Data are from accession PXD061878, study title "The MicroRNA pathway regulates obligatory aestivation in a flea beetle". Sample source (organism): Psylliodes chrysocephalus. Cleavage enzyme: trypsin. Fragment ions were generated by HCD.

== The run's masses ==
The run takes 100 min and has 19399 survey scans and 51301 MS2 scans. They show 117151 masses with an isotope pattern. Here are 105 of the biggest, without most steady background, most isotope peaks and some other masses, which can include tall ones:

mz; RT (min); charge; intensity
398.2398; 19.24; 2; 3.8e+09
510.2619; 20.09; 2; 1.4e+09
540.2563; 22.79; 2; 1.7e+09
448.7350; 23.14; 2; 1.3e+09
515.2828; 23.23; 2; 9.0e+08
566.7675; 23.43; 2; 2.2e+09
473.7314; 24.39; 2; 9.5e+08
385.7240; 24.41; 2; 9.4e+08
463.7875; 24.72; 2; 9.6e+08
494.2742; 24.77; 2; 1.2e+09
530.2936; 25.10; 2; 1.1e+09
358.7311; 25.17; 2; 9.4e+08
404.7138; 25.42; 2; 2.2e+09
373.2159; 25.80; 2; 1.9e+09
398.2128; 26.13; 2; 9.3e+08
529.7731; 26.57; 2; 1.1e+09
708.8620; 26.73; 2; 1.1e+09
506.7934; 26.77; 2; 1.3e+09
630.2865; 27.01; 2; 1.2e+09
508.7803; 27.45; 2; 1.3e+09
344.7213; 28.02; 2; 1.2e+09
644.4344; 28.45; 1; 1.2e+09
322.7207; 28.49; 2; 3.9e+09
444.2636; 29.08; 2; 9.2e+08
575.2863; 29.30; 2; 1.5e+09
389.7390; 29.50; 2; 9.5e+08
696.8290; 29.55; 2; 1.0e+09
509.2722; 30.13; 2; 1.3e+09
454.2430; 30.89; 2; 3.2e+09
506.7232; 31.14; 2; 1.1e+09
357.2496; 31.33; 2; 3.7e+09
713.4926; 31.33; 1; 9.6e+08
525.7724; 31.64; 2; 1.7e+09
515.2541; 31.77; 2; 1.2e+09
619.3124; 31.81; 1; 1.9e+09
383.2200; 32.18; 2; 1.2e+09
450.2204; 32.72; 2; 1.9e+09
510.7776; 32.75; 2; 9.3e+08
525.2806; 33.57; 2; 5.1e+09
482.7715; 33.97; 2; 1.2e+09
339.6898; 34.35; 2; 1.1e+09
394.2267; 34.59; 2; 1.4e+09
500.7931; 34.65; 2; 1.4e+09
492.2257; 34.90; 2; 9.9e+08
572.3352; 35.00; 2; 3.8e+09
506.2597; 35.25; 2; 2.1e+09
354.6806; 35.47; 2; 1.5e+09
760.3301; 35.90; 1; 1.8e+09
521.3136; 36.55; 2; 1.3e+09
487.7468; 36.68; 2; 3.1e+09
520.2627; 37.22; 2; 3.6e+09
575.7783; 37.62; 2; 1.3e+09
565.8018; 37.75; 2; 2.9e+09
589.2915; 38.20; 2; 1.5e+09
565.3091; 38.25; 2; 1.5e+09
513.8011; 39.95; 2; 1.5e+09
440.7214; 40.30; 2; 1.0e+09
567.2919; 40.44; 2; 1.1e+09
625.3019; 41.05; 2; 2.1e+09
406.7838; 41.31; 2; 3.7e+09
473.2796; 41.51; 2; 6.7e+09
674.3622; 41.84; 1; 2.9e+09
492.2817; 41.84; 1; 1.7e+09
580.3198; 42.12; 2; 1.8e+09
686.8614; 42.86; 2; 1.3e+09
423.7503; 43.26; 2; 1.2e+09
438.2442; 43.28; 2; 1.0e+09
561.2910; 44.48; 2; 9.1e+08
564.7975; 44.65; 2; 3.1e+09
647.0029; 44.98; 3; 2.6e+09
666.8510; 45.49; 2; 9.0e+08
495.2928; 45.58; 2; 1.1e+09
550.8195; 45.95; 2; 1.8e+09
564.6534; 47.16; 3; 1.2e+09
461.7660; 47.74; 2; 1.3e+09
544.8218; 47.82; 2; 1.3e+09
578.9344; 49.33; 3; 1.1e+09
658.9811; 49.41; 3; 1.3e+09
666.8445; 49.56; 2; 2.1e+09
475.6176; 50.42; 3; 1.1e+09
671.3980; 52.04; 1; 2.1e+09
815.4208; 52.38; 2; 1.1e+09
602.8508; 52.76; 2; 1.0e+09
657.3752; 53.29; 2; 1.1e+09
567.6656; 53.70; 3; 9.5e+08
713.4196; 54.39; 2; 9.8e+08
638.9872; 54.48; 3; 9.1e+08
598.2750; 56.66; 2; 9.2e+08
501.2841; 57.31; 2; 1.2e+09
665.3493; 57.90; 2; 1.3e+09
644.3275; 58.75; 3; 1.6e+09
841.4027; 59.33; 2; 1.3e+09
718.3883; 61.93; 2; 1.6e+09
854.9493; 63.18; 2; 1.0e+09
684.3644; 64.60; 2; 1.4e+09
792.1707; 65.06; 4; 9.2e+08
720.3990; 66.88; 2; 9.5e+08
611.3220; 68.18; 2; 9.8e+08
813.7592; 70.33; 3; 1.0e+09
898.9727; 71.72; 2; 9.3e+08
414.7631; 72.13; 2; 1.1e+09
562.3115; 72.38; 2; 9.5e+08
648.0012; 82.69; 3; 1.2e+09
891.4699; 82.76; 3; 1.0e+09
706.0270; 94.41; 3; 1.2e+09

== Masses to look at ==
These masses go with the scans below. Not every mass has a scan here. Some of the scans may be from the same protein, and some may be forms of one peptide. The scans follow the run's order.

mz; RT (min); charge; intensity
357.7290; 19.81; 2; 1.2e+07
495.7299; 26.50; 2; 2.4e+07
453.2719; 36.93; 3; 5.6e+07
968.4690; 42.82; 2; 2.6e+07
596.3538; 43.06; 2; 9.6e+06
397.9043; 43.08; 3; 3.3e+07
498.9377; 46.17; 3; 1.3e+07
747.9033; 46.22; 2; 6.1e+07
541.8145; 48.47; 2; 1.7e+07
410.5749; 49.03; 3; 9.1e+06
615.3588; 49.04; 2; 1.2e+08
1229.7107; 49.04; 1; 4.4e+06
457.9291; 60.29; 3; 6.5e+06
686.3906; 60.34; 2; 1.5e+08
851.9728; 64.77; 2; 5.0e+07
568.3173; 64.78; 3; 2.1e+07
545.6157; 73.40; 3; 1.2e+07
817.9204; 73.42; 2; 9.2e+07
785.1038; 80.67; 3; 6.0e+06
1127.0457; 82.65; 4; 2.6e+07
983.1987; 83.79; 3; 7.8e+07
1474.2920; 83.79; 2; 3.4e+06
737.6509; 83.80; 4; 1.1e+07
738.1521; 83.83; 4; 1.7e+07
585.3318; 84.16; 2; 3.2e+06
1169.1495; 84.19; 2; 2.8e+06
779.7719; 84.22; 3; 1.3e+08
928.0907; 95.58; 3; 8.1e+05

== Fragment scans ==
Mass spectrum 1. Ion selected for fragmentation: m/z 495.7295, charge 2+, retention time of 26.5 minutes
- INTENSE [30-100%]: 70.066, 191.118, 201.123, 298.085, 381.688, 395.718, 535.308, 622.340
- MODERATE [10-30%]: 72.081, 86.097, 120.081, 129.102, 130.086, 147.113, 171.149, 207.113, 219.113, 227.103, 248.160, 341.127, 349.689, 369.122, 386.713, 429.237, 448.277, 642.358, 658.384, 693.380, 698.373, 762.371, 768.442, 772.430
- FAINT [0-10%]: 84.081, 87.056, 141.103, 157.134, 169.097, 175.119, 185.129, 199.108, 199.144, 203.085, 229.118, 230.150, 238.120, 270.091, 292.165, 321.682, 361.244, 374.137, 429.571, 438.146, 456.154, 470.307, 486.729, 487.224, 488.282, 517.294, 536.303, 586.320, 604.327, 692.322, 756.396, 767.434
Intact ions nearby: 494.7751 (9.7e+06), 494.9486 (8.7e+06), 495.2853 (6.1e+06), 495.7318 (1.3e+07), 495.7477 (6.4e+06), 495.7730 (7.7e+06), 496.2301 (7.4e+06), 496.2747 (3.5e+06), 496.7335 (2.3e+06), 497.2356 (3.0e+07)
Rank 1: C[Pyro-carbamidomethyl]GPASSSLTK (75%) / none of these (25%)
From: Electron transfer flavoprotein subunit alpha (PSYICH_LOCUS4205, A0A9P0CMN7), if the peptide is right
Interpreted peaks: 147.113 = y1, 248.160 = y2, 361.244 = y3, 448.277 = y4, 535.308 = y5, 622.340 = y6, 693.380 = y7, 395.718 = y8^2, 298.085 = b3, 369.122 = b4, 456.154 = b5, 129.102 = y1-18, 130.086 = y1-17, 230.150 = y2-18, 517.294 = y5-18, 604.327 = y6-18, 386.713 = y8-18^2, 438.146 = b5-18, 270.091 = a3, 341.127 = a4, 486.729 = p-18^2, 141.103 = internal PA-28, 169.097 = internal PA, 201.123 = internal SL, 70.066 = imm(P), 84.081 = imm(K-17), 86.097 = imm(L/I)

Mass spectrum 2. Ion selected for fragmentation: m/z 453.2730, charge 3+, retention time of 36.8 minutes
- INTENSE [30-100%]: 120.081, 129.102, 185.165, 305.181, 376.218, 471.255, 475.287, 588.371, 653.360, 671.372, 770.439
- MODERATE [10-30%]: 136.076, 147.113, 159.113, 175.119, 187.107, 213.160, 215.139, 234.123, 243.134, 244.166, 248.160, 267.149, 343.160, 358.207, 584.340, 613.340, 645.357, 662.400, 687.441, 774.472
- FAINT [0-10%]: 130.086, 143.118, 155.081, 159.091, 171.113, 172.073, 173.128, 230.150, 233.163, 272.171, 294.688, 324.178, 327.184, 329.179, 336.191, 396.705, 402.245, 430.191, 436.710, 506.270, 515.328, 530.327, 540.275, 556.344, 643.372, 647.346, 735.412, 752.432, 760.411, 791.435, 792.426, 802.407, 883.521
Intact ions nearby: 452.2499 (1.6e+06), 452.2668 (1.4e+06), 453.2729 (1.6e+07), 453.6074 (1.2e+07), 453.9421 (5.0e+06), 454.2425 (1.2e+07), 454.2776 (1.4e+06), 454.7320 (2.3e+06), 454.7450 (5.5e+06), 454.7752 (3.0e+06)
Rank 1: KLGGDISVLVAGTK (99%)
From: Electron transfer flavoprotein subunit alpha (PSYICH_LOCUS4205, A0A9P0CMN7)
Interpreted peaks: 147.113 = y1, 248.160 = y2, 305.181 = y3, 376.218 = y4, 475.287 = y5, 588.371 = y6, 294.688 = y6^2, 687.441 = y7, 774.472 = y8, 471.255 = b5, 584.340 = b6, 671.372 = b7, 336.191 = b7^2, 770.439 = b8, 883.521 = b9, 129.102 = y1-18, 130.086 = y1-17, 230.150 = y2-18, 358.207 = y4-18, 653.360 = b7-18, 327.184 = b7-18^2, 752.432 = b8-18, 556.344 = a6, 643.372 = a7, 143.118 = internal LG-28, 159.113 = internal SV-28, 171.113 = internal LG, 185.165 = internal VL-28, 187.107 = internal SV, 213.160 = internal VL, 329.179 = internal VAGT, 343.160 = internal LGGD

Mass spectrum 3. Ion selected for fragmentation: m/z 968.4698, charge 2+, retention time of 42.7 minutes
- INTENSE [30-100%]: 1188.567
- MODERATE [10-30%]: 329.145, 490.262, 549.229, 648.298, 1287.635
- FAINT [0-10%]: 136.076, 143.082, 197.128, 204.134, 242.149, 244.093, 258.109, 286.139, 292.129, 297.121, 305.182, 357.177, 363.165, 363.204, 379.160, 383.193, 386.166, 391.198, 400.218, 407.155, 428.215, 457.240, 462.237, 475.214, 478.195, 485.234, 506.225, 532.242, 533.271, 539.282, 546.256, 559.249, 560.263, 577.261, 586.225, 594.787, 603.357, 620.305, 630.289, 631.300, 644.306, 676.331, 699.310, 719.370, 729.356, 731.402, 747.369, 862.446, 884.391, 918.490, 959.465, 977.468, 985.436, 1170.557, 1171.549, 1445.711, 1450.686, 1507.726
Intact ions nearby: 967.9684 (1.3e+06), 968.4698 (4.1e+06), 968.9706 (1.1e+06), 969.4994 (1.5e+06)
Rank 1: AAVDAGYVPNDMQIGQTGK isolated at M+1 (99%)
From: Electron transfer flavoprotein subunit alpha (PSYICH_LOCUS4205, A0A9P0CMN7)
Interpreted peaks: 204.134 = y2, 305.182 = y3, 490.262 = y5, 731.402 = y7, 862.446 = y8, 977.468 = y9, 546.256 = y10^2, 1188.567 = y11, 594.787 = y11^2, 1287.635 = y12, 1450.686 = y13, 1507.726 = y14, 143.082 = b2, 242.149 = b3, 357.177 = b4, 428.215 = b5, 485.234 = b6, 648.298 = b7, 747.369 = b8, 1170.557 = y11-18, 1171.549 = y11-17, 630.289 = b7-18, 729.356 = b8-18, 400.218 = a5, 457.240 = a6, 620.305 = a7, 719.370 = a8, 959.465 = p-17^2, 197.128 = internal VP, 244.093 = internal DAG, 286.139 = internal AVD, 292.129 = internal AGY, 391.198 = internal AGYV, 407.155 = internal DAGY, 586.225 = internal PNDMQ, 699.310 = internal PNDMQI, 136.076 = imm(Y)

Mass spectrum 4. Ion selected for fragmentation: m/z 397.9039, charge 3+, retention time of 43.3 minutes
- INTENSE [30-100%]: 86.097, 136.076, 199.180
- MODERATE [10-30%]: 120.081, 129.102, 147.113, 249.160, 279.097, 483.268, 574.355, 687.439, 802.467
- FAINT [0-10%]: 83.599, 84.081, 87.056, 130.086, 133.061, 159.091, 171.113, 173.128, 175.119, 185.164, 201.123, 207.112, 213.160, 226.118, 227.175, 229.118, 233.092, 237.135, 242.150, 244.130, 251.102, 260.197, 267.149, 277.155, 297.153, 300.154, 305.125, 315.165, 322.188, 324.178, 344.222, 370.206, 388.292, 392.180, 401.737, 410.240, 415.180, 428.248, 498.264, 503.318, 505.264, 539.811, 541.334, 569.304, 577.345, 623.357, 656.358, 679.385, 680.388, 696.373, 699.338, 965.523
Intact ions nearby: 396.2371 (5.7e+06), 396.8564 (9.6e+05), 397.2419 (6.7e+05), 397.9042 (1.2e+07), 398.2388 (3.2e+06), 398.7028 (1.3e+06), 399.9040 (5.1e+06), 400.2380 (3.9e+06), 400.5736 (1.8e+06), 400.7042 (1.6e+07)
Rank 1: LLYDLADKLK (99%)
From: Electron transfer flavoprotein subunit alpha (PSYICH_LOCUS4205, A0A9P0CMN7)
Interpreted peaks: 147.113 = y1, 260.197 = y2, 388.292 = y3, 503.318 = y4, 574.355 = y5, 687.439 = y6, 344.222 = y6^2, 802.467 = y7, 401.737 = y7^2, 965.523 = y8, 483.268 = y8^2, 539.811 = y9^2, 227.175 = b2, 505.264 = b4, 129.102 = y1-18, 130.086 = y1-17, 199.180 = a2, 201.123 = internal DL-28, 229.118 = internal DL, 244.130 = internal DK, 249.160 = internal LY-28, 251.102 = internal YD-28, 277.155 = internal LY, 279.097 = internal YD, 300.154 = internal DLA, 315.165 = internal ADK, 392.180 = internal LYD, 415.180 = internal DLAD, 428.248 = internal LADK, 84.081 = imm(K-17), 86.097 = imm(L/I), 136.076 = imm(Y)

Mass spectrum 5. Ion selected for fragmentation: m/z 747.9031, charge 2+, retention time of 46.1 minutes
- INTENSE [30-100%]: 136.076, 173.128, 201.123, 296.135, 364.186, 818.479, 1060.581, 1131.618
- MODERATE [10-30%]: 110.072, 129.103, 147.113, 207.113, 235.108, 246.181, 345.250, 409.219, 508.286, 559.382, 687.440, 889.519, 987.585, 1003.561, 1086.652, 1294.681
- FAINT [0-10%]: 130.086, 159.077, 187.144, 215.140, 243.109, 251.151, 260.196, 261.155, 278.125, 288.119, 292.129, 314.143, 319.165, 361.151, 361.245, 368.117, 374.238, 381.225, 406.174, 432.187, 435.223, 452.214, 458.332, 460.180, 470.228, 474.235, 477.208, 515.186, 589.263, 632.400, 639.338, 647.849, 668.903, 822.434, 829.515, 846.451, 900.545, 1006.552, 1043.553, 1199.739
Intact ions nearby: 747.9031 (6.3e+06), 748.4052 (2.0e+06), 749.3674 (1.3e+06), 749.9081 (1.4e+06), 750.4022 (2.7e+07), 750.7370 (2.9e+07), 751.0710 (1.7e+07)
Rank 1: SIYAGNAMQTLVVK (99%)
From: Electron transfer flavoprotein subunit alpha (PSYICH_LOCUS4205, A0A9P0CMN7)
Interpreted peaks: 147.113 = y1, 246.181 = y2, 345.250 = y3, 458.332 = y4, 559.382 = y5, 687.440 = y6, 818.479 = y7, 889.519 = y8, 1003.561 = y9, 1060.581 = y10, 1131.618 = y11, 1294.681 = y12, 647.849 = y12^2, 201.123 = b2, 364.186 = b3, 435.223 = b4, 129.103 = y1-18, 130.086 = y1-17, 1043.553 = y10-17, 639.338 = y12-17^2, 474.235 = b5-18, 589.263 = b6-17, 173.128 = a2, 187.144 = internal TL-28, 207.113 = internal YA-28, 215.140 = internal TL, 235.108 = internal YA, 243.109 = internal AGN, 292.129 = internal YAG, 406.174 = internal YAGN, 432.187 = internal AMQT, 136.076 = imm(Y)

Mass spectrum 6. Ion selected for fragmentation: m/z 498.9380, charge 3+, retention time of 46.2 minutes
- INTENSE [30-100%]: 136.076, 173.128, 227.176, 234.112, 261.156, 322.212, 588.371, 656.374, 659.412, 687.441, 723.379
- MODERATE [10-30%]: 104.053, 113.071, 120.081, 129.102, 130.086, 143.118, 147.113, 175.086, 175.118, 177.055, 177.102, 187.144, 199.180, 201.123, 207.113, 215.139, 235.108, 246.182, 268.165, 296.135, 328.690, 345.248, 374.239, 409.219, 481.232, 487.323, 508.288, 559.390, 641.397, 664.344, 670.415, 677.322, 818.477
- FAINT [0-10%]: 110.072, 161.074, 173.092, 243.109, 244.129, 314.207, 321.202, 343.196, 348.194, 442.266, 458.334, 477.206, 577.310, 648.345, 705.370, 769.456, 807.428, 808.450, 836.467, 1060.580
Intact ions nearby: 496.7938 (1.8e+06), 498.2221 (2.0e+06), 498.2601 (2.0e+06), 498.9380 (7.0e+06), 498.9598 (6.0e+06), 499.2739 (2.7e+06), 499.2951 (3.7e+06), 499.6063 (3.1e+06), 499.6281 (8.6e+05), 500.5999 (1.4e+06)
Same neutral mass as scan 5, at another charge and at about the same time. The peaks in common include scan 5's b2, y1, y2, y3, y4, y6, y7 and y10.
Rank 1: SIYAGNAMQTLVVK (99%)
From: Electron transfer flavoprotein subunit alpha (PSYICH_LOCUS4205, A0A9P0CMN7)
Interpreted peaks: 147.113 = y1, 246.182 = y2, 345.248 = y3, 173.128 = y3^2, 458.334 = y4, 687.441 = y6, 818.477 = y7, 1060.580 = y10, 201.123 = b2, 677.322 = b7, 129.102 = y1-18, 130.086 = y1-17, 670.415 = y6-17, 243.109 = internal AGN, 314.207 = internal TLV, 343.196 = internal QTL, 348.194 = internal IYA, 442.266 = internal QTLV, 104.053 = imm(M), 136.076 = imm(Y)
Probable second peptide in the scan: SAHLVSAGLATLLNK, charge 3, m/z 498.96; its peaks: 261.156 = y2, 296.135 = b3, 374.239 = y3, 409.219 = b4, 487.323 = y4, 508.288 = b5, 588.371 = y5, 659.412 = y6, 723.379 = b8, 836.467 = b9

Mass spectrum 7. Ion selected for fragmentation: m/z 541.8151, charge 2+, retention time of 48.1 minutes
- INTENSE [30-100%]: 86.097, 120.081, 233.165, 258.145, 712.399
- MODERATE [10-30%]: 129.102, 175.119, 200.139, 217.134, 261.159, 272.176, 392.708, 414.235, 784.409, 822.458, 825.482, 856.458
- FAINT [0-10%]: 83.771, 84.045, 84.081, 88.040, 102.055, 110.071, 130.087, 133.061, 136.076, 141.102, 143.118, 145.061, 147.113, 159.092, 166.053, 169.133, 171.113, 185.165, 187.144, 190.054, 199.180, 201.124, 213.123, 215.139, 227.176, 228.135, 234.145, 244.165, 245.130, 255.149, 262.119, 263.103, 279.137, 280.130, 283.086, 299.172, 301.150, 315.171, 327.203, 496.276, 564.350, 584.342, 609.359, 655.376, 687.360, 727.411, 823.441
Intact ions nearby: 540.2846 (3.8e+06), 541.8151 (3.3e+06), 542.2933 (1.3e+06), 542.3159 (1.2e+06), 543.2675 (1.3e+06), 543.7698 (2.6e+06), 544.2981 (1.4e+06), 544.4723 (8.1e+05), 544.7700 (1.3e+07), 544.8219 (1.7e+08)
Rank 1: LFNVIYVSK (98%)
From: TGF-beta family profile domain-containing protein (PSYICH_LOCUS5230, A0A9P0GAM9)
Interpreted peaks: 147.113 = y1, 234.145 = y2, 496.276 = y4, 609.359 = y5, 261.159 = b2, 129.102 = y1-18, 130.087 = y1-17, 233.165 = a2, 327.203 = internal NVI, 84.081 = imm(K-17), 86.097 = imm(L/I), 120.081 = imm(F), 136.076 = imm(Y)

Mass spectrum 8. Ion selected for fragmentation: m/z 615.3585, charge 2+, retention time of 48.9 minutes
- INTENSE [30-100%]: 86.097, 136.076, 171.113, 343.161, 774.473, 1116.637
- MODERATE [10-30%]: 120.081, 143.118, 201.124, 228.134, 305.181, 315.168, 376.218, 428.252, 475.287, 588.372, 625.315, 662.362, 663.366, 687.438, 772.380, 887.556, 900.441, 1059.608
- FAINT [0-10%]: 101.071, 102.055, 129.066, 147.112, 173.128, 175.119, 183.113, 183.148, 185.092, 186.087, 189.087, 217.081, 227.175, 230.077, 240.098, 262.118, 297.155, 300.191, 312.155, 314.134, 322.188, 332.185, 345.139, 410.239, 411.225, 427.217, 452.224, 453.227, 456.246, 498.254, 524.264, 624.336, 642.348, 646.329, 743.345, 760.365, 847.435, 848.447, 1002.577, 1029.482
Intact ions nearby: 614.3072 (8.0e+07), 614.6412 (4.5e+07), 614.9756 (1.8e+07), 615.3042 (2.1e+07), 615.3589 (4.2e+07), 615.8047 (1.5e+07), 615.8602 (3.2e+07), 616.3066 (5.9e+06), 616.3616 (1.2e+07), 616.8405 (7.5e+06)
Against scan 2, the neutral mass is about 128.09 Da lighter. Recurring here: that scan's y1, y3, y4, y5, y6, y7 and y8. Moved by the same mass: that scan's b5 to 343.161 (b4 here), b6 to 456.246 (b5 here), b8 to 642.348 (b7 here).
Rank 1: LGGDISVLVAGTK (99%)
From: Electron transfer flavoprotein subunit alpha (PSYICH_LOCUS4205, A0A9P0CMN7)
Interpreted peaks: 147.112 = y1, 305.181 = y3, 376.218 = y4, 475.287 = y5, 588.372 = y6, 687.438 = y7, 774.473 = y8, 887.556 = y9, 1002.577 = y10, 1059.608 = y11, 1116.637 = y12, 171.113 = b2, 228.134 = b3, 343.161 = b4, 456.246 = b5, 642.348 = b7, 624.336 = b7-18, 143.118 = a2, 315.168 = a4, 428.252 = a5, 101.071 = internal AG-28, 129.066 = internal AG, 173.128 = internal IS-28, 183.113 = internal IS-18, 201.124 = internal IS, 230.077 = internal GGD, 300.191 = internal ISV, 86.097 = imm(L/I)

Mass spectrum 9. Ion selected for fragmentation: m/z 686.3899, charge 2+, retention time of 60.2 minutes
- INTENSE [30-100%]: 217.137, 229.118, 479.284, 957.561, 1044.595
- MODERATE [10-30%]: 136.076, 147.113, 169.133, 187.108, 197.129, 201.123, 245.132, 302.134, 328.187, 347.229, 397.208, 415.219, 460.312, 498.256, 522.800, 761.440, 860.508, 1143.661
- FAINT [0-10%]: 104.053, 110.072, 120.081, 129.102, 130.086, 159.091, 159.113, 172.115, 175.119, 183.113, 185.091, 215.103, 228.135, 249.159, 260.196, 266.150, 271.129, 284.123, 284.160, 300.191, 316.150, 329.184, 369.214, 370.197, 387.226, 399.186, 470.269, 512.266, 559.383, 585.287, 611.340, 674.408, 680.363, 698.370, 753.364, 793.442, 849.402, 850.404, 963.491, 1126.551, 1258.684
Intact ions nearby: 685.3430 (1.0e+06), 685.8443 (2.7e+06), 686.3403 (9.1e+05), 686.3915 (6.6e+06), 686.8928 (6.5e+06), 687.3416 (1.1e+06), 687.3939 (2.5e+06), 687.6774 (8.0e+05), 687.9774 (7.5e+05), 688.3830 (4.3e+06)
Rank 1: LDVSPVSDVISIK (99%)
From: Electron transfer flavoprotein subunit alpha (PSYICH_LOCUS4205, A0A9P0CMN7)
Interpreted peaks: 147.113 = y1, 260.196 = y2, 347.229 = y3, 460.312 = y4, 559.383 = y5, 674.408 = y6, 761.440 = y7, 860.508 = y8, 957.561 = y9, 479.284 = y9^2, 1044.595 = y10, 522.800 = y10^2, 1143.661 = y11, 1258.684 = y12, 229.118 = b2, 328.187 = b3, 415.219 = b4, 512.266 = b5, 611.340 = b6, 698.370 = b7, 129.102 = y1-18, 130.086 = y1-17, 397.208 = b4-18, 680.363 = b7-18, 201.123 = a2, 300.191 = a3, 387.226 = a4, 159.113 = internal VS-28, 169.133 = internal PV-28, 185.091 = internal SP, 187.108 = internal VS, 197.129 = internal PV, 215.103 = internal DV, 266.150 = internal VSP-18, 284.123 = internal DVS-18, 284.160 = internal VSP, 302.134 = internal DVS, 399.186 = internal DVSP, 498.256 = internal PVSDV

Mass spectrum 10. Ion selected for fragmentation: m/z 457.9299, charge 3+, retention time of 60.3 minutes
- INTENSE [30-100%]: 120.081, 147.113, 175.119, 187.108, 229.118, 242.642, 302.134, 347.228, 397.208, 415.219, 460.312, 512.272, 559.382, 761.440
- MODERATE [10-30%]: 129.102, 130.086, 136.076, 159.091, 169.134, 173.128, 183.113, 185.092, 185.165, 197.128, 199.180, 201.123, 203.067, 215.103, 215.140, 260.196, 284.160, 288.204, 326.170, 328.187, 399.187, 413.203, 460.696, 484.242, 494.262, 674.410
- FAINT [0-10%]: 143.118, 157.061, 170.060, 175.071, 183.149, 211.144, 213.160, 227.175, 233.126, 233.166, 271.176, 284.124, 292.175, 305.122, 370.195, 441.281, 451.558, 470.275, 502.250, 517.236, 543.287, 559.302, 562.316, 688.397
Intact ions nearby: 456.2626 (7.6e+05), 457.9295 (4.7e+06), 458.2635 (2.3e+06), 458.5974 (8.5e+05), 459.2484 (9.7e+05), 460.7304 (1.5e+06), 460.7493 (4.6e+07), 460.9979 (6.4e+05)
Same neutral mass as scan 9, at another charge and at about the same time. Recurring here: that scan's b5, y1, y2, y3, y4, y5, y6 and y7.
Rank 1: LDVSPVSDVISIK (99%)
From: Electron transfer flavoprotein subunit alpha (PSYICH_LOCUS4205, A0A9P0CMN7)
Interpreted peaks: 147.113 = y1, 260.196 = y2, 347.228 = y3, 460.312 = y4, 559.382 = y5, 674.410 = y6, 761.440 = y7, 229.118 = b2, 328.187 = b3, 415.219 = b4, 512.272 = b5, 129.102 = y1-18, 130.086 = y1-17, 470.275 = y9-18^2, 397.208 = b4-18, 494.262 = b5-18, 201.123 = a2, 169.134 = internal PV-28, 175.071 = internal SD-28, 185.092 = internal SP, 185.165 = internal VI-28, 187.108 = internal VS, 197.128 = internal PV, 203.067 = internal SD, 213.160 = internal VI, 215.103 = internal DV, 284.124 = internal DVS-18, 284.160 = internal VSP, 302.134 = internal DVS, 399.187 = internal DVSP

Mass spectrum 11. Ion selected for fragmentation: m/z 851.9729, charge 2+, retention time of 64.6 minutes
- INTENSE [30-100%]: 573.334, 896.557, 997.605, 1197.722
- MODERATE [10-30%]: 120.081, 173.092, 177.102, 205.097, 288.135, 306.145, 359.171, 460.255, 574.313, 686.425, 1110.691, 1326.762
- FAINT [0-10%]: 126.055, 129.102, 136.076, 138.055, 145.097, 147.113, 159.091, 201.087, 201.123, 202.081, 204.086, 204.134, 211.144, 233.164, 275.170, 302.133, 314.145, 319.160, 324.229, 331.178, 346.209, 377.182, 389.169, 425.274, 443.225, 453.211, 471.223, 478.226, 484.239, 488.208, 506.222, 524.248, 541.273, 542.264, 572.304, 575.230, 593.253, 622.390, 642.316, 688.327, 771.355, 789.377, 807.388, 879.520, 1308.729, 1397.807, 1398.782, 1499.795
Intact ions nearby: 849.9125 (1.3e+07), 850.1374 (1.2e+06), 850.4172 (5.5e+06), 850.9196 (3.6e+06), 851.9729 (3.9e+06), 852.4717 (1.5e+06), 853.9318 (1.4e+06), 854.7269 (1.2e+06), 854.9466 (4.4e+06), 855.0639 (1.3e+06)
Rank 1: GFTAESLTPLIINAQK (99%)
From: Electron transfer flavoprotein subunit alpha (PSYICH_LOCUS4205, A0A9P0CMN7)
Interpreted peaks: 147.113 = y1, 275.170 = y2, 346.209 = y3, 460.255 = y4, 573.334 = y5, 686.425 = y6, 896.557 = y8, 997.605 = y9, 1110.691 = y10, 1197.722 = y11, 1326.762 = y12, 1397.807 = y13, 205.097 = b2, 306.145 = b3, 377.182 = b4, 506.222 = b5, 593.253 = b6, 807.388 = b8, 129.102 = y1-18, 443.225 = y4-17, 879.520 = y8-17, 288.135 = b3-18, 359.171 = b4-18, 488.208 = b5-18, 688.327 = b7-18, 789.377 = b8-18, 177.102 = a2, 478.226 = a5, 145.097 = internal TA-28, 173.092 = internal TA, 201.087 = internal AE, 201.123 = internal SL, 211.144 = internal PL, 302.133 = internal TAE, 314.145 = internal NAQ, 324.229 = internal PLI, 389.169 = internal TAES, 425.274 = internal LTPL, 622.390 = internal PLIINA, 120.081 = imm(F)

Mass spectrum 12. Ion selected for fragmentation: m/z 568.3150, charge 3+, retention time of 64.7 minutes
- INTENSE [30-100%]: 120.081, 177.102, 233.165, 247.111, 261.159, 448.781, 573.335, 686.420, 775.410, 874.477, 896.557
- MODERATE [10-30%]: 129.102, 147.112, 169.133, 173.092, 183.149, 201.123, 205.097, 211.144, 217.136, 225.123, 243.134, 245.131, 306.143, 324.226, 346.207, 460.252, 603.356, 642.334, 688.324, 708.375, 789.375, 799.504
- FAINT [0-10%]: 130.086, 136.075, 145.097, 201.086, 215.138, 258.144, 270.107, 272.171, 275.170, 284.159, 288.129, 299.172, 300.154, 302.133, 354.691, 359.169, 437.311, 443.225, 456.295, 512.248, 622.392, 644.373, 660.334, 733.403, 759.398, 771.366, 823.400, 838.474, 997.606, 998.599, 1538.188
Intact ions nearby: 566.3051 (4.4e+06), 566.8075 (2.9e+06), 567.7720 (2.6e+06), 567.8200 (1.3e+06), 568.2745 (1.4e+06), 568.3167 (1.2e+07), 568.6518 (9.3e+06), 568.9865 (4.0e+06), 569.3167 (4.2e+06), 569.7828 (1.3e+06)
Same neutral mass as scan 11, at another charge and at about the same time. The peaks in common include that scan's y1, y2, y3, y4, y5, y6, y8 and y9.
Rank 1: GFTAESLTPLIINAQK (99%)
From: Electron transfer flavoprotein subunit alpha (PSYICH_LOCUS4205, A0A9P0CMN7)
Interpreted peaks: 147.112 = y1, 275.170 = y2, 346.207 = y3, 460.252 = y4, 573.335 = y5, 686.420 = y6, 799.504 = y7, 896.557 = y8, 448.781 = y8^2, 997.606 = y9, 205.097 = b2, 306.143 = b3, 129.102 = y1-18, 130.086 = y1-17, 258.144 = y2-17, 443.225 = y4-17, 359.169 = b4-18, 688.324 = b7-18, 789.375 = b8-18, 177.102 = a2, 145.097 = internal TA-28, 173.092 = internal TA, 183.149 = internal PL-28, 201.086 = internal AE, 201.123 = internal SL, 211.144 = internal PL, 215.138 = internal LT, 299.172 = internal INA, 302.133 = internal TAE, 324.226 = internal PLI, 437.311 = internal PLII, 622.392 = internal PLIINA, 120.081 = imm(F)

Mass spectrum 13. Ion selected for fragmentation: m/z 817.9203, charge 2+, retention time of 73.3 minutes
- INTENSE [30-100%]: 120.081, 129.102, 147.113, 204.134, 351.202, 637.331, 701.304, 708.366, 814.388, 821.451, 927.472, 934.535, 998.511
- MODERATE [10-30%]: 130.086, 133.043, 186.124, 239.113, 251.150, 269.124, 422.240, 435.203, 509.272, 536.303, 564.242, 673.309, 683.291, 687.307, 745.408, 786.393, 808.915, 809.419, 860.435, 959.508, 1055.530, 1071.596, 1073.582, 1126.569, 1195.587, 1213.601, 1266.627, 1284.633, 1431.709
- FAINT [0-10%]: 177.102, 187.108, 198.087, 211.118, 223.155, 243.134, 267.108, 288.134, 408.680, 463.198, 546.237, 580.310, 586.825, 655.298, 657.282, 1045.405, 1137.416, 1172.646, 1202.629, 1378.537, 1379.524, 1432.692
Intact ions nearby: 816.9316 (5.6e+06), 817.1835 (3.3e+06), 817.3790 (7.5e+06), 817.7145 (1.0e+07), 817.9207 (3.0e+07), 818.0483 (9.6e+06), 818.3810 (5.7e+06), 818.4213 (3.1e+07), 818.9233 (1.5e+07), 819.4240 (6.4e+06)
Rank 1: [Gln->pyro-Glu]-QFGFTHIIAGASAFGK (99%)
From: Electron transfer flavoprotein subunit alpha (PSYICH_LOCUS4205, A0A9P0CMN7)
Interpreted peaks: 147.113 = y1, 204.134 = y2, 351.202 = y3, 422.240 = y4, 509.272 = y5, 580.310 = y6, 637.331 = y7, 708.366 = y8, 821.451 = y9, 934.535 = y10, 1071.596 = y11, 536.303 = y11^2, 1172.646 = y12, 586.825 = y12^2, 463.198 = b4, 564.242 = b5, 701.304 = b6, 814.388 = b7, 927.472 = b8, 998.511 = b9, 1055.530 = b10, 1126.569 = b11, 1213.601 = b12, 1284.633 = b13, 1431.709 = b14, 129.102 = y1-18, 130.086 = y1-17, 186.124 = y2-18, 187.108 = y2-17, 546.237 = b5-18, 683.291 = b6-18, 1195.587 = b12-18, 1266.627 = b13-18, 288.134 = a3, 435.203 = a4, 673.309 = a6, 786.393 = a7, 808.915 = p-18^2, 211.118 = internal TH-28, 223.155 = internal HI-28, 239.113 = internal TH, 251.150 = internal HI, 120.081 = imm(F), 809.419 = p-18^2 M+1

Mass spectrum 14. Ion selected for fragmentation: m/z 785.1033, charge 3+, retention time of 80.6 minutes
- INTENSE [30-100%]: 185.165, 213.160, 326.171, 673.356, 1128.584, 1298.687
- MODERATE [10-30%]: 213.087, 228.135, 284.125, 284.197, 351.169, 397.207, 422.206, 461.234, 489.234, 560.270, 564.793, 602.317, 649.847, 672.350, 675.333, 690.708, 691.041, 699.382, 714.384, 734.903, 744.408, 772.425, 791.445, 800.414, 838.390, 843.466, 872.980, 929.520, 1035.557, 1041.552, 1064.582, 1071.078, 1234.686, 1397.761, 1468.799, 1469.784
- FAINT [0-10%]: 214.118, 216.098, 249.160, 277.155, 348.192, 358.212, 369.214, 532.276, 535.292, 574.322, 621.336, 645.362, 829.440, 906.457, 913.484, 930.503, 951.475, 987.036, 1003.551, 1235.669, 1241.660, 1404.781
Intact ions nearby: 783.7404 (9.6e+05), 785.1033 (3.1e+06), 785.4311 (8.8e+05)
Rank 1: IVAPDLYIAVGISGAIQHLAGM[Oxidation]K (99%)
From: Electron transfer flavoprotein subunit alpha (PSYICH_LOCUS4205, A0A9P0CMN7)
Interpreted peaks: 351.169 = y3, 422.206 = y4, 535.292 = y5, 672.350 = y6, 800.414 = y7, 913.484 = y8, 1041.552 = y10, 1128.584 = y11, 564.793 = y11^2, 1241.660 = y12, 621.336 = y12^2, 1298.687 = y13, 649.847 = y13^2, 1397.761 = y14, 699.382 = y14^2, 1468.799 = y15, 734.903 = y15^2, 791.445 = y16^2, 872.980 = y17^2, 929.520 = y18^2, 987.036 = y19^2, 1035.557 = y20^2, 690.708 = y20^3, 1071.078 = y21^2, 714.384 = y21^3, 213.160 = b2, 284.197 = b3, 772.425 = b7, 358.212 = y4-64, 1064.582 = y11-64, 1234.686 = y13-64, 1003.551 = y20-64^2, 185.165 = a2, 213.087 = internal PD, 216.098 = internal SGA, 228.135 = internal AVG, 249.160 = internal LY-28, 277.155 = internal LY, 284.125 = internal APD, 326.171 = internal PDL, 348.192 = internal YIA, 397.207 = internal APDL, 489.234 = internal PDLY, 602.317 = internal PDLYI, 673.356 = internal PDLYIA, 691.041 = y20^3 M+1

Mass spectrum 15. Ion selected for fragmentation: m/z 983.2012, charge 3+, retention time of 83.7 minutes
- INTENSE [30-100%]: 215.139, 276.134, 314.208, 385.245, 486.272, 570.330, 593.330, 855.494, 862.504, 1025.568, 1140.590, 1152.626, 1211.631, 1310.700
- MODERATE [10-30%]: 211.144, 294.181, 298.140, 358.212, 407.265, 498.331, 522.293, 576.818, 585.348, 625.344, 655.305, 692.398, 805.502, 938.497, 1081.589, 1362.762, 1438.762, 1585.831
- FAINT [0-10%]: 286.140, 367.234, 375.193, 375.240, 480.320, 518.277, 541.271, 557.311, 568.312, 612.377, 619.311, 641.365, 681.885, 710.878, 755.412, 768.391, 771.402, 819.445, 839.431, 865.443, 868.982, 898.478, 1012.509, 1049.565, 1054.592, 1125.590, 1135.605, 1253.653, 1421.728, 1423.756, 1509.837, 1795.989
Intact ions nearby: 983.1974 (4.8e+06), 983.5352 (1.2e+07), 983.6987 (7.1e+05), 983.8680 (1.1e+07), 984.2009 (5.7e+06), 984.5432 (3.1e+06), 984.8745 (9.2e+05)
Rank 1: TIVAINKDPEAPIFQVADYGLVADLFK (99%)
From: Electron transfer flavoprotein subunit alpha (PSYICH_LOCUS4205, A0A9P0CMN7)
Interpreted peaks: 294.181 = y2, 407.265 = y3, 522.293 = y4, 593.330 = y5, 692.398 = y6, 862.504 = y8, 1025.568 = y9, 1140.590 = y10, 1211.631 = y11, 1310.700 = y12, 1438.762 = y13, 1585.831 = y14, 898.478 = y16^2, 215.139 = b2, 314.208 = b3, 385.245 = b4, 498.331 = b5, 612.377 = b6, 855.494 = b8, 1081.589 = b10, 1152.626 = b11, 576.818 = b11^2, 625.344 = b12^2, 1362.762 = b13, 681.885 = b13^2, 1509.837 = b14, 755.412 = b14^2, 819.445 = b15^2, 868.982 = b16^2, 1421.728 = y13-17, 710.878 = y13-18^2, 367.234 = b4-18, 480.320 = b5-18, 1135.605 = b11-17, 211.144 = internal PI, 276.134 = internal FQ, 286.140 = internal VAD, 298.140 = internal PEA, 358.212 = internal PIF, 486.272 = internal PIFQ

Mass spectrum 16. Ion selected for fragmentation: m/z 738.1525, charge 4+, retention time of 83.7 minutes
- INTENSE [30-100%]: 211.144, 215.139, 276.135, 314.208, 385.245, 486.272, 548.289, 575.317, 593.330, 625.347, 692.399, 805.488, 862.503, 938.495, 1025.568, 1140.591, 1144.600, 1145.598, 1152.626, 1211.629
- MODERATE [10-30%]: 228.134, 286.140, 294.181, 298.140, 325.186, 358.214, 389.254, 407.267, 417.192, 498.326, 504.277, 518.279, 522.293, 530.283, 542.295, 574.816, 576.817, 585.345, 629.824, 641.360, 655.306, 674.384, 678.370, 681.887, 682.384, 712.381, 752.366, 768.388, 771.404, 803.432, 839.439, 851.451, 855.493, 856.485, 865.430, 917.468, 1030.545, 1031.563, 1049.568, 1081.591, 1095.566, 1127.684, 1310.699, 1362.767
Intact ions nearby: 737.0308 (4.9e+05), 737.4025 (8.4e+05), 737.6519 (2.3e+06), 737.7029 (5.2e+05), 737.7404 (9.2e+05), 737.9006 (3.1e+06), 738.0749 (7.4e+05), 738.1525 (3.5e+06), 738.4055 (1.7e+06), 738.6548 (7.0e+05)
Rank 1: TIVAINKDPEAPIFQVADYGLVADLFK isolated at M+2 (99%)
From: Electron transfer flavoprotein subunit alpha (PSYICH_LOCUS4205, A0A9P0CMN7)
Interpreted peaks: 294.181 = y2, 407.267 = y3, 522.293 = y4, 593.330 = y5, 692.399 = y6, 805.488 = y7, 862.503 = y8, 1025.568 = y9, 1140.591 = y10, 1211.629 = y11, 1310.699 = y12, 215.139 = b2, 314.208 = b3, 385.245 = b4, 498.326 = b5, 855.493 = b8, 1081.591 = b10, 1152.626 = b11, 576.817 = b11^2, 625.347 = b12^2, 1362.767 = b13, 681.887 = b13^2, 389.254 = y3-18, 504.277 = y4-18, 575.317 = y5-18, 674.384 = y6-18, 1095.566 = y20-18^2, 211.144 = internal PI, 228.134 = internal IN, 276.135 = internal FQ, 286.140 = internal VAD, 298.140 = internal PEA, 358.214 = internal PIF, 486.272 = internal PIFQ, 682.384 = b13^2 M+1

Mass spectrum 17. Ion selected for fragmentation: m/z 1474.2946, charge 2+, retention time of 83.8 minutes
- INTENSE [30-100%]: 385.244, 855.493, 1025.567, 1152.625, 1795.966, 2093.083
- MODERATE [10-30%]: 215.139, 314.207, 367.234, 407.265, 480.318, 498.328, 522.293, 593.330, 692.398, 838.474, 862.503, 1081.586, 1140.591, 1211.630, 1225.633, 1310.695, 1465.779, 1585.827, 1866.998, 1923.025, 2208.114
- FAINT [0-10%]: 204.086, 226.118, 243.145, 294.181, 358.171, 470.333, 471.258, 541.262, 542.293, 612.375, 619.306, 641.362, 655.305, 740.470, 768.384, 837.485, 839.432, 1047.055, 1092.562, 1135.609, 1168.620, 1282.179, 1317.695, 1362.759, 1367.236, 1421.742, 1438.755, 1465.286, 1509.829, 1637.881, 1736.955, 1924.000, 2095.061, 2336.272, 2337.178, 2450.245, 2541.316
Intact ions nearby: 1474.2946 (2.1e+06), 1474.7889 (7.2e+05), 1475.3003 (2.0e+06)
Same neutral mass as scan 15, at another charge and at about the same time. The peaks in common include that scan's y6, y8, y9, y10, y11, y12, y13 and y14.
Rank 1: TIVAINKDPEAPIFQVADYGLVADLFK (99%)
From: Electron transfer flavoprotein subunit alpha (PSYICH_LOCUS4205, A0A9P0CMN7)
Interpreted peaks: 294.181 = y2, 407.265 = y3, 522.293 = y4, 593.330 = y5, 692.398 = y6, 862.503 = y8, 1025.567 = y9, 1140.591 = y10, 1211.630 = y11, 1310.695 = y12, 1438.755 = y13, 1585.827 = y14, 1795.966 = y16, 1866.998 = y17, 2093.083 = y19, 1047.055 = y19^2, 2208.114 = y20, 1168.620 = y21^2, 2450.245 = y22, 1225.633 = y22^2, 1282.179 = y23^2, 1317.695 = y24^2, 1367.236 = y25^2, 215.139 = b2, 314.207 = b3, 385.244 = b4, 498.328 = b5, 612.375 = b6, 740.470 = b7, 855.493 = b8, 1081.586 = b10, 1152.625 = b11, 1362.759 = b13, 1509.829 = b14, 1637.881 = b15, 1736.955 = b16, 1923.025 = b18, 2541.316 = b24, 1421.742 = y13-17, 367.234 = b4-18, 480.318 = b5-18, 837.485 = b8-18, 838.474 = b8-17, 1135.609 = b11-17, 470.333 = a5, 1465.286 = p-18^2, 1465.779 = p-17^2, 243.145 = internal NK, 358.171 = internal NKD, 471.258 = internal INKD

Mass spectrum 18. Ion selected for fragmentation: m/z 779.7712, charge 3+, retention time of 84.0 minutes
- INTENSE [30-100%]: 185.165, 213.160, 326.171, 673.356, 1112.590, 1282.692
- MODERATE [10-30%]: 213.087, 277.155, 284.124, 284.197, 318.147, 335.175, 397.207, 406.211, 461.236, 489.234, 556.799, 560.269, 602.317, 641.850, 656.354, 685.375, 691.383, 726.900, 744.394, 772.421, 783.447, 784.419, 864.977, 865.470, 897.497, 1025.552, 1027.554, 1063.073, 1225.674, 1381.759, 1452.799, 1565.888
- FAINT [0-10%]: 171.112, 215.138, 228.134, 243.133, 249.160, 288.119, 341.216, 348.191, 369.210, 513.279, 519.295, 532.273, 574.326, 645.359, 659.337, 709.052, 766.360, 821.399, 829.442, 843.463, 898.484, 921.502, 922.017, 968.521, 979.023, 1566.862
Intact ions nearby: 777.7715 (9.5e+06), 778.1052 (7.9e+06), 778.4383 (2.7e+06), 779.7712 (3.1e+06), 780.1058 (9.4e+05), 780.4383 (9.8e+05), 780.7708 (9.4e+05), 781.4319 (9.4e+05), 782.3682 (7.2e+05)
Relative to scan 14, this peptide measures about 16.00 Da lighter. The peaks in common include that scan's b2, b3 and b7. Shifted by that mass: that scan's y3 to 335.175, y4 to 406.211, y5 to 519.295, y6 to 656.354, y7 to 784.419.
Rank 1: IVAPDLYIAVGISGAIQHLAGMK (99%)
From: Electron transfer flavoprotein subunit alpha (PSYICH_LOCUS4205, A0A9P0CMN7)
Interpreted peaks: 335.175 = y3, 406.211 = y4, 519.295 = y5, 656.354 = y6, 784.419 = y7, 897.497 = y8, 968.521 = y9, 1025.552 = y10, 513.279 = y10^2, 1112.590 = y11, 556.799 = y11^2, 1225.674 = y12, 1282.692 = y13, 641.850 = y13^2, 1381.759 = y14, 691.383 = y14^2, 1452.799 = y15, 726.900 = y15^2, 1565.888 = y16, 783.447 = y16^2, 864.977 = y17^2, 979.023 = y19^2, 1027.554 = y20^2, 685.375 = y20^3, 1063.073 = y21^2, 709.052 = y21^3, 213.160 = b2, 284.197 = b3, 772.421 = b7, 318.147 = y3-17, 185.165 = a2, 171.112 = internal VA, 213.087 = internal PD, 228.134 = internal AVG, 249.160 = internal LY-28, 277.155 = internal LY, 284.124 = internal APD, 326.171 = internal PDL, 341.216 = internal IAVG, 348.191 = internal YIA, 397.207 = internal APDL, 489.234 = internal PDLY, 602.317 = internal PDLYI, 673.356 = internal PDLYIA

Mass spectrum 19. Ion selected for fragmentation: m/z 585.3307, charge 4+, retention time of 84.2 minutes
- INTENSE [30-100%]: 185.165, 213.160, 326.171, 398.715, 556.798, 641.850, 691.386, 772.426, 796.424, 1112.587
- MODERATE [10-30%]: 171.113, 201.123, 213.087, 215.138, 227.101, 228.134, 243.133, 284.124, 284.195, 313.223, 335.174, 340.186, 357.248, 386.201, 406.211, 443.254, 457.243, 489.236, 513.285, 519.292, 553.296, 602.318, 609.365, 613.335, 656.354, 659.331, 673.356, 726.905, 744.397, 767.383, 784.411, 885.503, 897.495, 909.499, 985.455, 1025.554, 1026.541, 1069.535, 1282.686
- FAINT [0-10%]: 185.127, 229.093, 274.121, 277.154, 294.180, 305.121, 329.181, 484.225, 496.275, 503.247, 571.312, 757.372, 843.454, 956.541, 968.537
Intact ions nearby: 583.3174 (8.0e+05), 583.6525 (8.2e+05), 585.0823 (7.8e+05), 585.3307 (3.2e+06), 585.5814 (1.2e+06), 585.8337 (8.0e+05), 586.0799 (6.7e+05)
Rank 1: IVAPDLYIAVGISGAIQHLAGMK isolated at M+1 (99%)
From: Electron transfer flavoprotein subunit alpha (PSYICH_LOCUS4205, A0A9P0CMN7)
Interpreted peaks: 335.174 = y3, 406.211 = y4, 519.292 = y5, 656.354 = y6, 784.411 = y7, 897.495 = y8, 968.537 = y9, 1025.554 = y10, 513.285 = y10^2, 1112.587 = y11, 556.798 = y11^2, 613.335 = y12^2, 1282.686 = y13, 641.850 = y13^2, 691.386 = y14^2, 726.905 = y15^2, 213.160 = b2, 284.195 = b3, 496.275 = b5, 609.365 = b6, 772.426 = b7, 885.503 = b8, 956.541 = b9, 767.383 = y7-17, 185.165 = a2, 171.113 = internal VA, 185.127 = internal IA, 201.123 = internal IS, 213.087 = internal PD, 228.134 = internal AVG, 277.154 = internal LY, 284.124 = internal APD, 326.171 = internal PDL, 329.181 = internal ISGA, 489.236 = internal PDLY, 602.318 = internal PDLYI, 673.356 = internal PDLYIA

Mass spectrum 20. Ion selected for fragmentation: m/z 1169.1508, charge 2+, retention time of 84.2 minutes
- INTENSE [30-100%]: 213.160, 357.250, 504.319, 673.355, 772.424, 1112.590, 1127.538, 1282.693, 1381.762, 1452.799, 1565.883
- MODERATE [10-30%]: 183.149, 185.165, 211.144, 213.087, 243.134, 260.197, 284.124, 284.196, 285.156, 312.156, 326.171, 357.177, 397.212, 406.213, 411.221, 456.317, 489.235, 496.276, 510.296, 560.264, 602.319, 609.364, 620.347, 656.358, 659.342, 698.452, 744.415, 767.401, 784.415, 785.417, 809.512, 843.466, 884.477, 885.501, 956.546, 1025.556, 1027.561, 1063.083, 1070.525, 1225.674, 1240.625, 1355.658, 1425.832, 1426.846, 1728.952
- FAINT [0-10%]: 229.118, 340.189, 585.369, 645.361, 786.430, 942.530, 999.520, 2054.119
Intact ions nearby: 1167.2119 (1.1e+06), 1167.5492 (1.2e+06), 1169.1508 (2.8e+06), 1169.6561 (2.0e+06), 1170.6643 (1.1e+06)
Same neutral mass as scan 18, at another charge and at about the same time. Recurring here: scan 18's y11, y12, y13, y14, y15, y16, y20^2 and y21^2.
Rank 1: IVAPDLYIAVGISGAIQHLAGMK (99%)
From: Electron transfer flavoprotein subunit alpha (PSYICH_LOCUS4205, A0A9P0CMN7)
Interpreted peaks: 406.213 = y4, 656.358 = y6, 784.415 = y7, 1025.556 = y10, 1112.590 = y11, 1225.674 = y12, 1282.693 = y13, 1381.762 = y14, 1452.799 = y15, 1565.883 = y16, 1728.952 = y17, 2054.119 = y20, 1027.561 = y20^2, 1063.083 = y21^2, 213.160 = b2, 284.196 = b3, 496.276 = b5, 609.364 = b6, 772.424 = b7, 885.501 = b8, 956.546 = b9, 185.165 = a2, 213.087 = internal PD, 229.118 = internal DL, 284.124 = internal APD, 326.171 = internal PDL, 397.212 = internal APDL, 489.235 = internal PDLY, 602.319 = internal PDLYI, 673.355 = internal PDLYIA, 785.417 = y7 M+1

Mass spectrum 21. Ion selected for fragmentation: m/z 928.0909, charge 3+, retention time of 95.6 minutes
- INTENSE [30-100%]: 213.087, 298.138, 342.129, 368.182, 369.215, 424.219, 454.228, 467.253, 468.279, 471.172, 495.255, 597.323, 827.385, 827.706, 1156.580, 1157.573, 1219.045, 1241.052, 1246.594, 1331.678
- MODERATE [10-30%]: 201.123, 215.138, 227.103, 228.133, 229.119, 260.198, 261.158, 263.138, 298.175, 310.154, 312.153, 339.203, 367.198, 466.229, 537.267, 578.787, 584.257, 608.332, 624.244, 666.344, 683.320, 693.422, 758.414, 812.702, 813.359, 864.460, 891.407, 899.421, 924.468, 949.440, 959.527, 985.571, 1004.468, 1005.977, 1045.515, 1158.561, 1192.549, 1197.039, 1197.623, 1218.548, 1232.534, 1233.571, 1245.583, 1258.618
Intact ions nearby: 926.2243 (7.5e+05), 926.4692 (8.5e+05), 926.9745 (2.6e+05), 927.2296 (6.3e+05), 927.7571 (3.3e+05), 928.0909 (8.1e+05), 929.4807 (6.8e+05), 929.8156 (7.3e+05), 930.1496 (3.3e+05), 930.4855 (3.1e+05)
Rank 1: none found

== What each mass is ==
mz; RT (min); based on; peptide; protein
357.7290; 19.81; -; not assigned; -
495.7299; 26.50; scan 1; C[Pyro-carbamidomethyl]GPASSSLTK (uncertain); Electron transfer flavoprotein subunit alpha (A0A9P0CMN7), if the peptide is right
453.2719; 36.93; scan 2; KLGGDISVLVAGTK; Electron transfer flavoprotein subunit alpha (A0A9P0CMN7)
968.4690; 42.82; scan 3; AAVDAGYVPNDMQIGQTGK isolated at M+1; Electron transfer flavoprotein subunit alpha (A0A9P0CMN7)
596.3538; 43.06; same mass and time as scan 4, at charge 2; LLYDLADKLK; Electron transfer flavoprotein subunit alpha (A0A9P0CMN7)
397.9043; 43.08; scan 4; LLYDLADKLK; Electron transfer flavoprotein subunit alpha (A0A9P0CMN7)
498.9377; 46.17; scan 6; SIYAGNAMQTLVVK; Electron transfer flavoprotein subunit alpha (A0A9P0CMN7)
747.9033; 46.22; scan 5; SIYAGNAMQTLVVK; Electron transfer flavoprotein subunit alpha (A0A9P0CMN7)
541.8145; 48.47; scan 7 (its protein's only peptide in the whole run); LFNVIYVSK; TGF-beta family profile domain-containing protein (A0A9P0GAM9) (rests on one peptide)
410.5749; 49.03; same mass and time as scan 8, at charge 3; LGGDISVLVAGTK; Electron transfer flavoprotein subunit alpha (A0A9P0CMN7)
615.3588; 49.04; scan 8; LGGDISVLVAGTK; Electron transfer flavoprotein subunit alpha (A0A9P0CMN7)
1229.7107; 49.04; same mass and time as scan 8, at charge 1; LGGDISVLVAGTK; Electron transfer flavoprotein subunit alpha (A0A9P0CMN7)
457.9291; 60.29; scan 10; LDVSPVSDVISIK; Electron transfer flavoprotein subunit alpha (A0A9P0CMN7)
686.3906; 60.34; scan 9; LDVSPVSDVISIK; Electron transfer flavoprotein subunit alpha (A0A9P0CMN7)
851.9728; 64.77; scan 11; GFTAESLTPLIINAQK; Electron transfer flavoprotein subunit alpha (A0A9P0CMN7)
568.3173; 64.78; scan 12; GFTAESLTPLIINAQK; Electron transfer flavoprotein subunit alpha (A0A9P0CMN7)
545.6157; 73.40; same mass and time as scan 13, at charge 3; [Gln->pyro-Glu]-QFGFTHIIAGASAFGK; Electron transfer flavoprotein subunit alpha (A0A9P0CMN7)
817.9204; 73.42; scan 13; [Gln->pyro-Glu]-QFGFTHIIAGASAFGK; Electron transfer flavoprotein subunit alpha (A0A9P0CMN7)
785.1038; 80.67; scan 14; IVAPDLYIAVGISGAIQHLAGM[Oxidation]K; Electron transfer flavoprotein subunit alpha (A0A9P0CMN7)
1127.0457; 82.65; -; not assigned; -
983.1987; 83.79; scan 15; TIVAINKDPEAPIFQVADYGLVADLFK; Electron transfer flavoprotein subunit alpha (A0A9P0CMN7)
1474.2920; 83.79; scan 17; TIVAINKDPEAPIFQVADYGLVADLFK; Electron transfer flavoprotein subunit alpha (A0A9P0CMN7)
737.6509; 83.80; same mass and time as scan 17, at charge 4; TIVAINKDPEAPIFQVADYGLVADLFK; Electron transfer flavoprotein subunit alpha (A0A9P0CMN7)
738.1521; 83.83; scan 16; TIVAINKDPEAPIFQVADYGLVADLFK isolated at M+2; Electron transfer flavoprotein subunit alpha (A0A9P0CMN7)
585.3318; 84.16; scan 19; IVAPDLYIAVGISGAIQHLAGMK isolated at M+1; Electron transfer flavoprotein subunit alpha (A0A9P0CMN7)
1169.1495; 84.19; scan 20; IVAPDLYIAVGISGAIQHLAGMK; Electron transfer flavoprotein subunit alpha (A0A9P0CMN7)
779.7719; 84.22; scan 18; IVAPDLYIAVGISGAIQHLAGMK; Electron transfer flavoprotein subunit alpha (A0A9P0CMN7)
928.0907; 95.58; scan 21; not assigned; -

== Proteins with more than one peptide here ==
- Scans 2, 3, 4, 5, 6, 8, 9, 10, 11, 12, 13, 14, 15, 16, 17, 18, 19 and 20: 10 peptides of Electron transfer flavoprotein subunit alpha (PSYICH_LOCUS4205, A0A9P0CMN7). These scans cover residues 43-56, 83-114, 124-136, 144-157, 231-240, 248-289 and 293-319 of its 328 residues. Scan 1 may belong here too.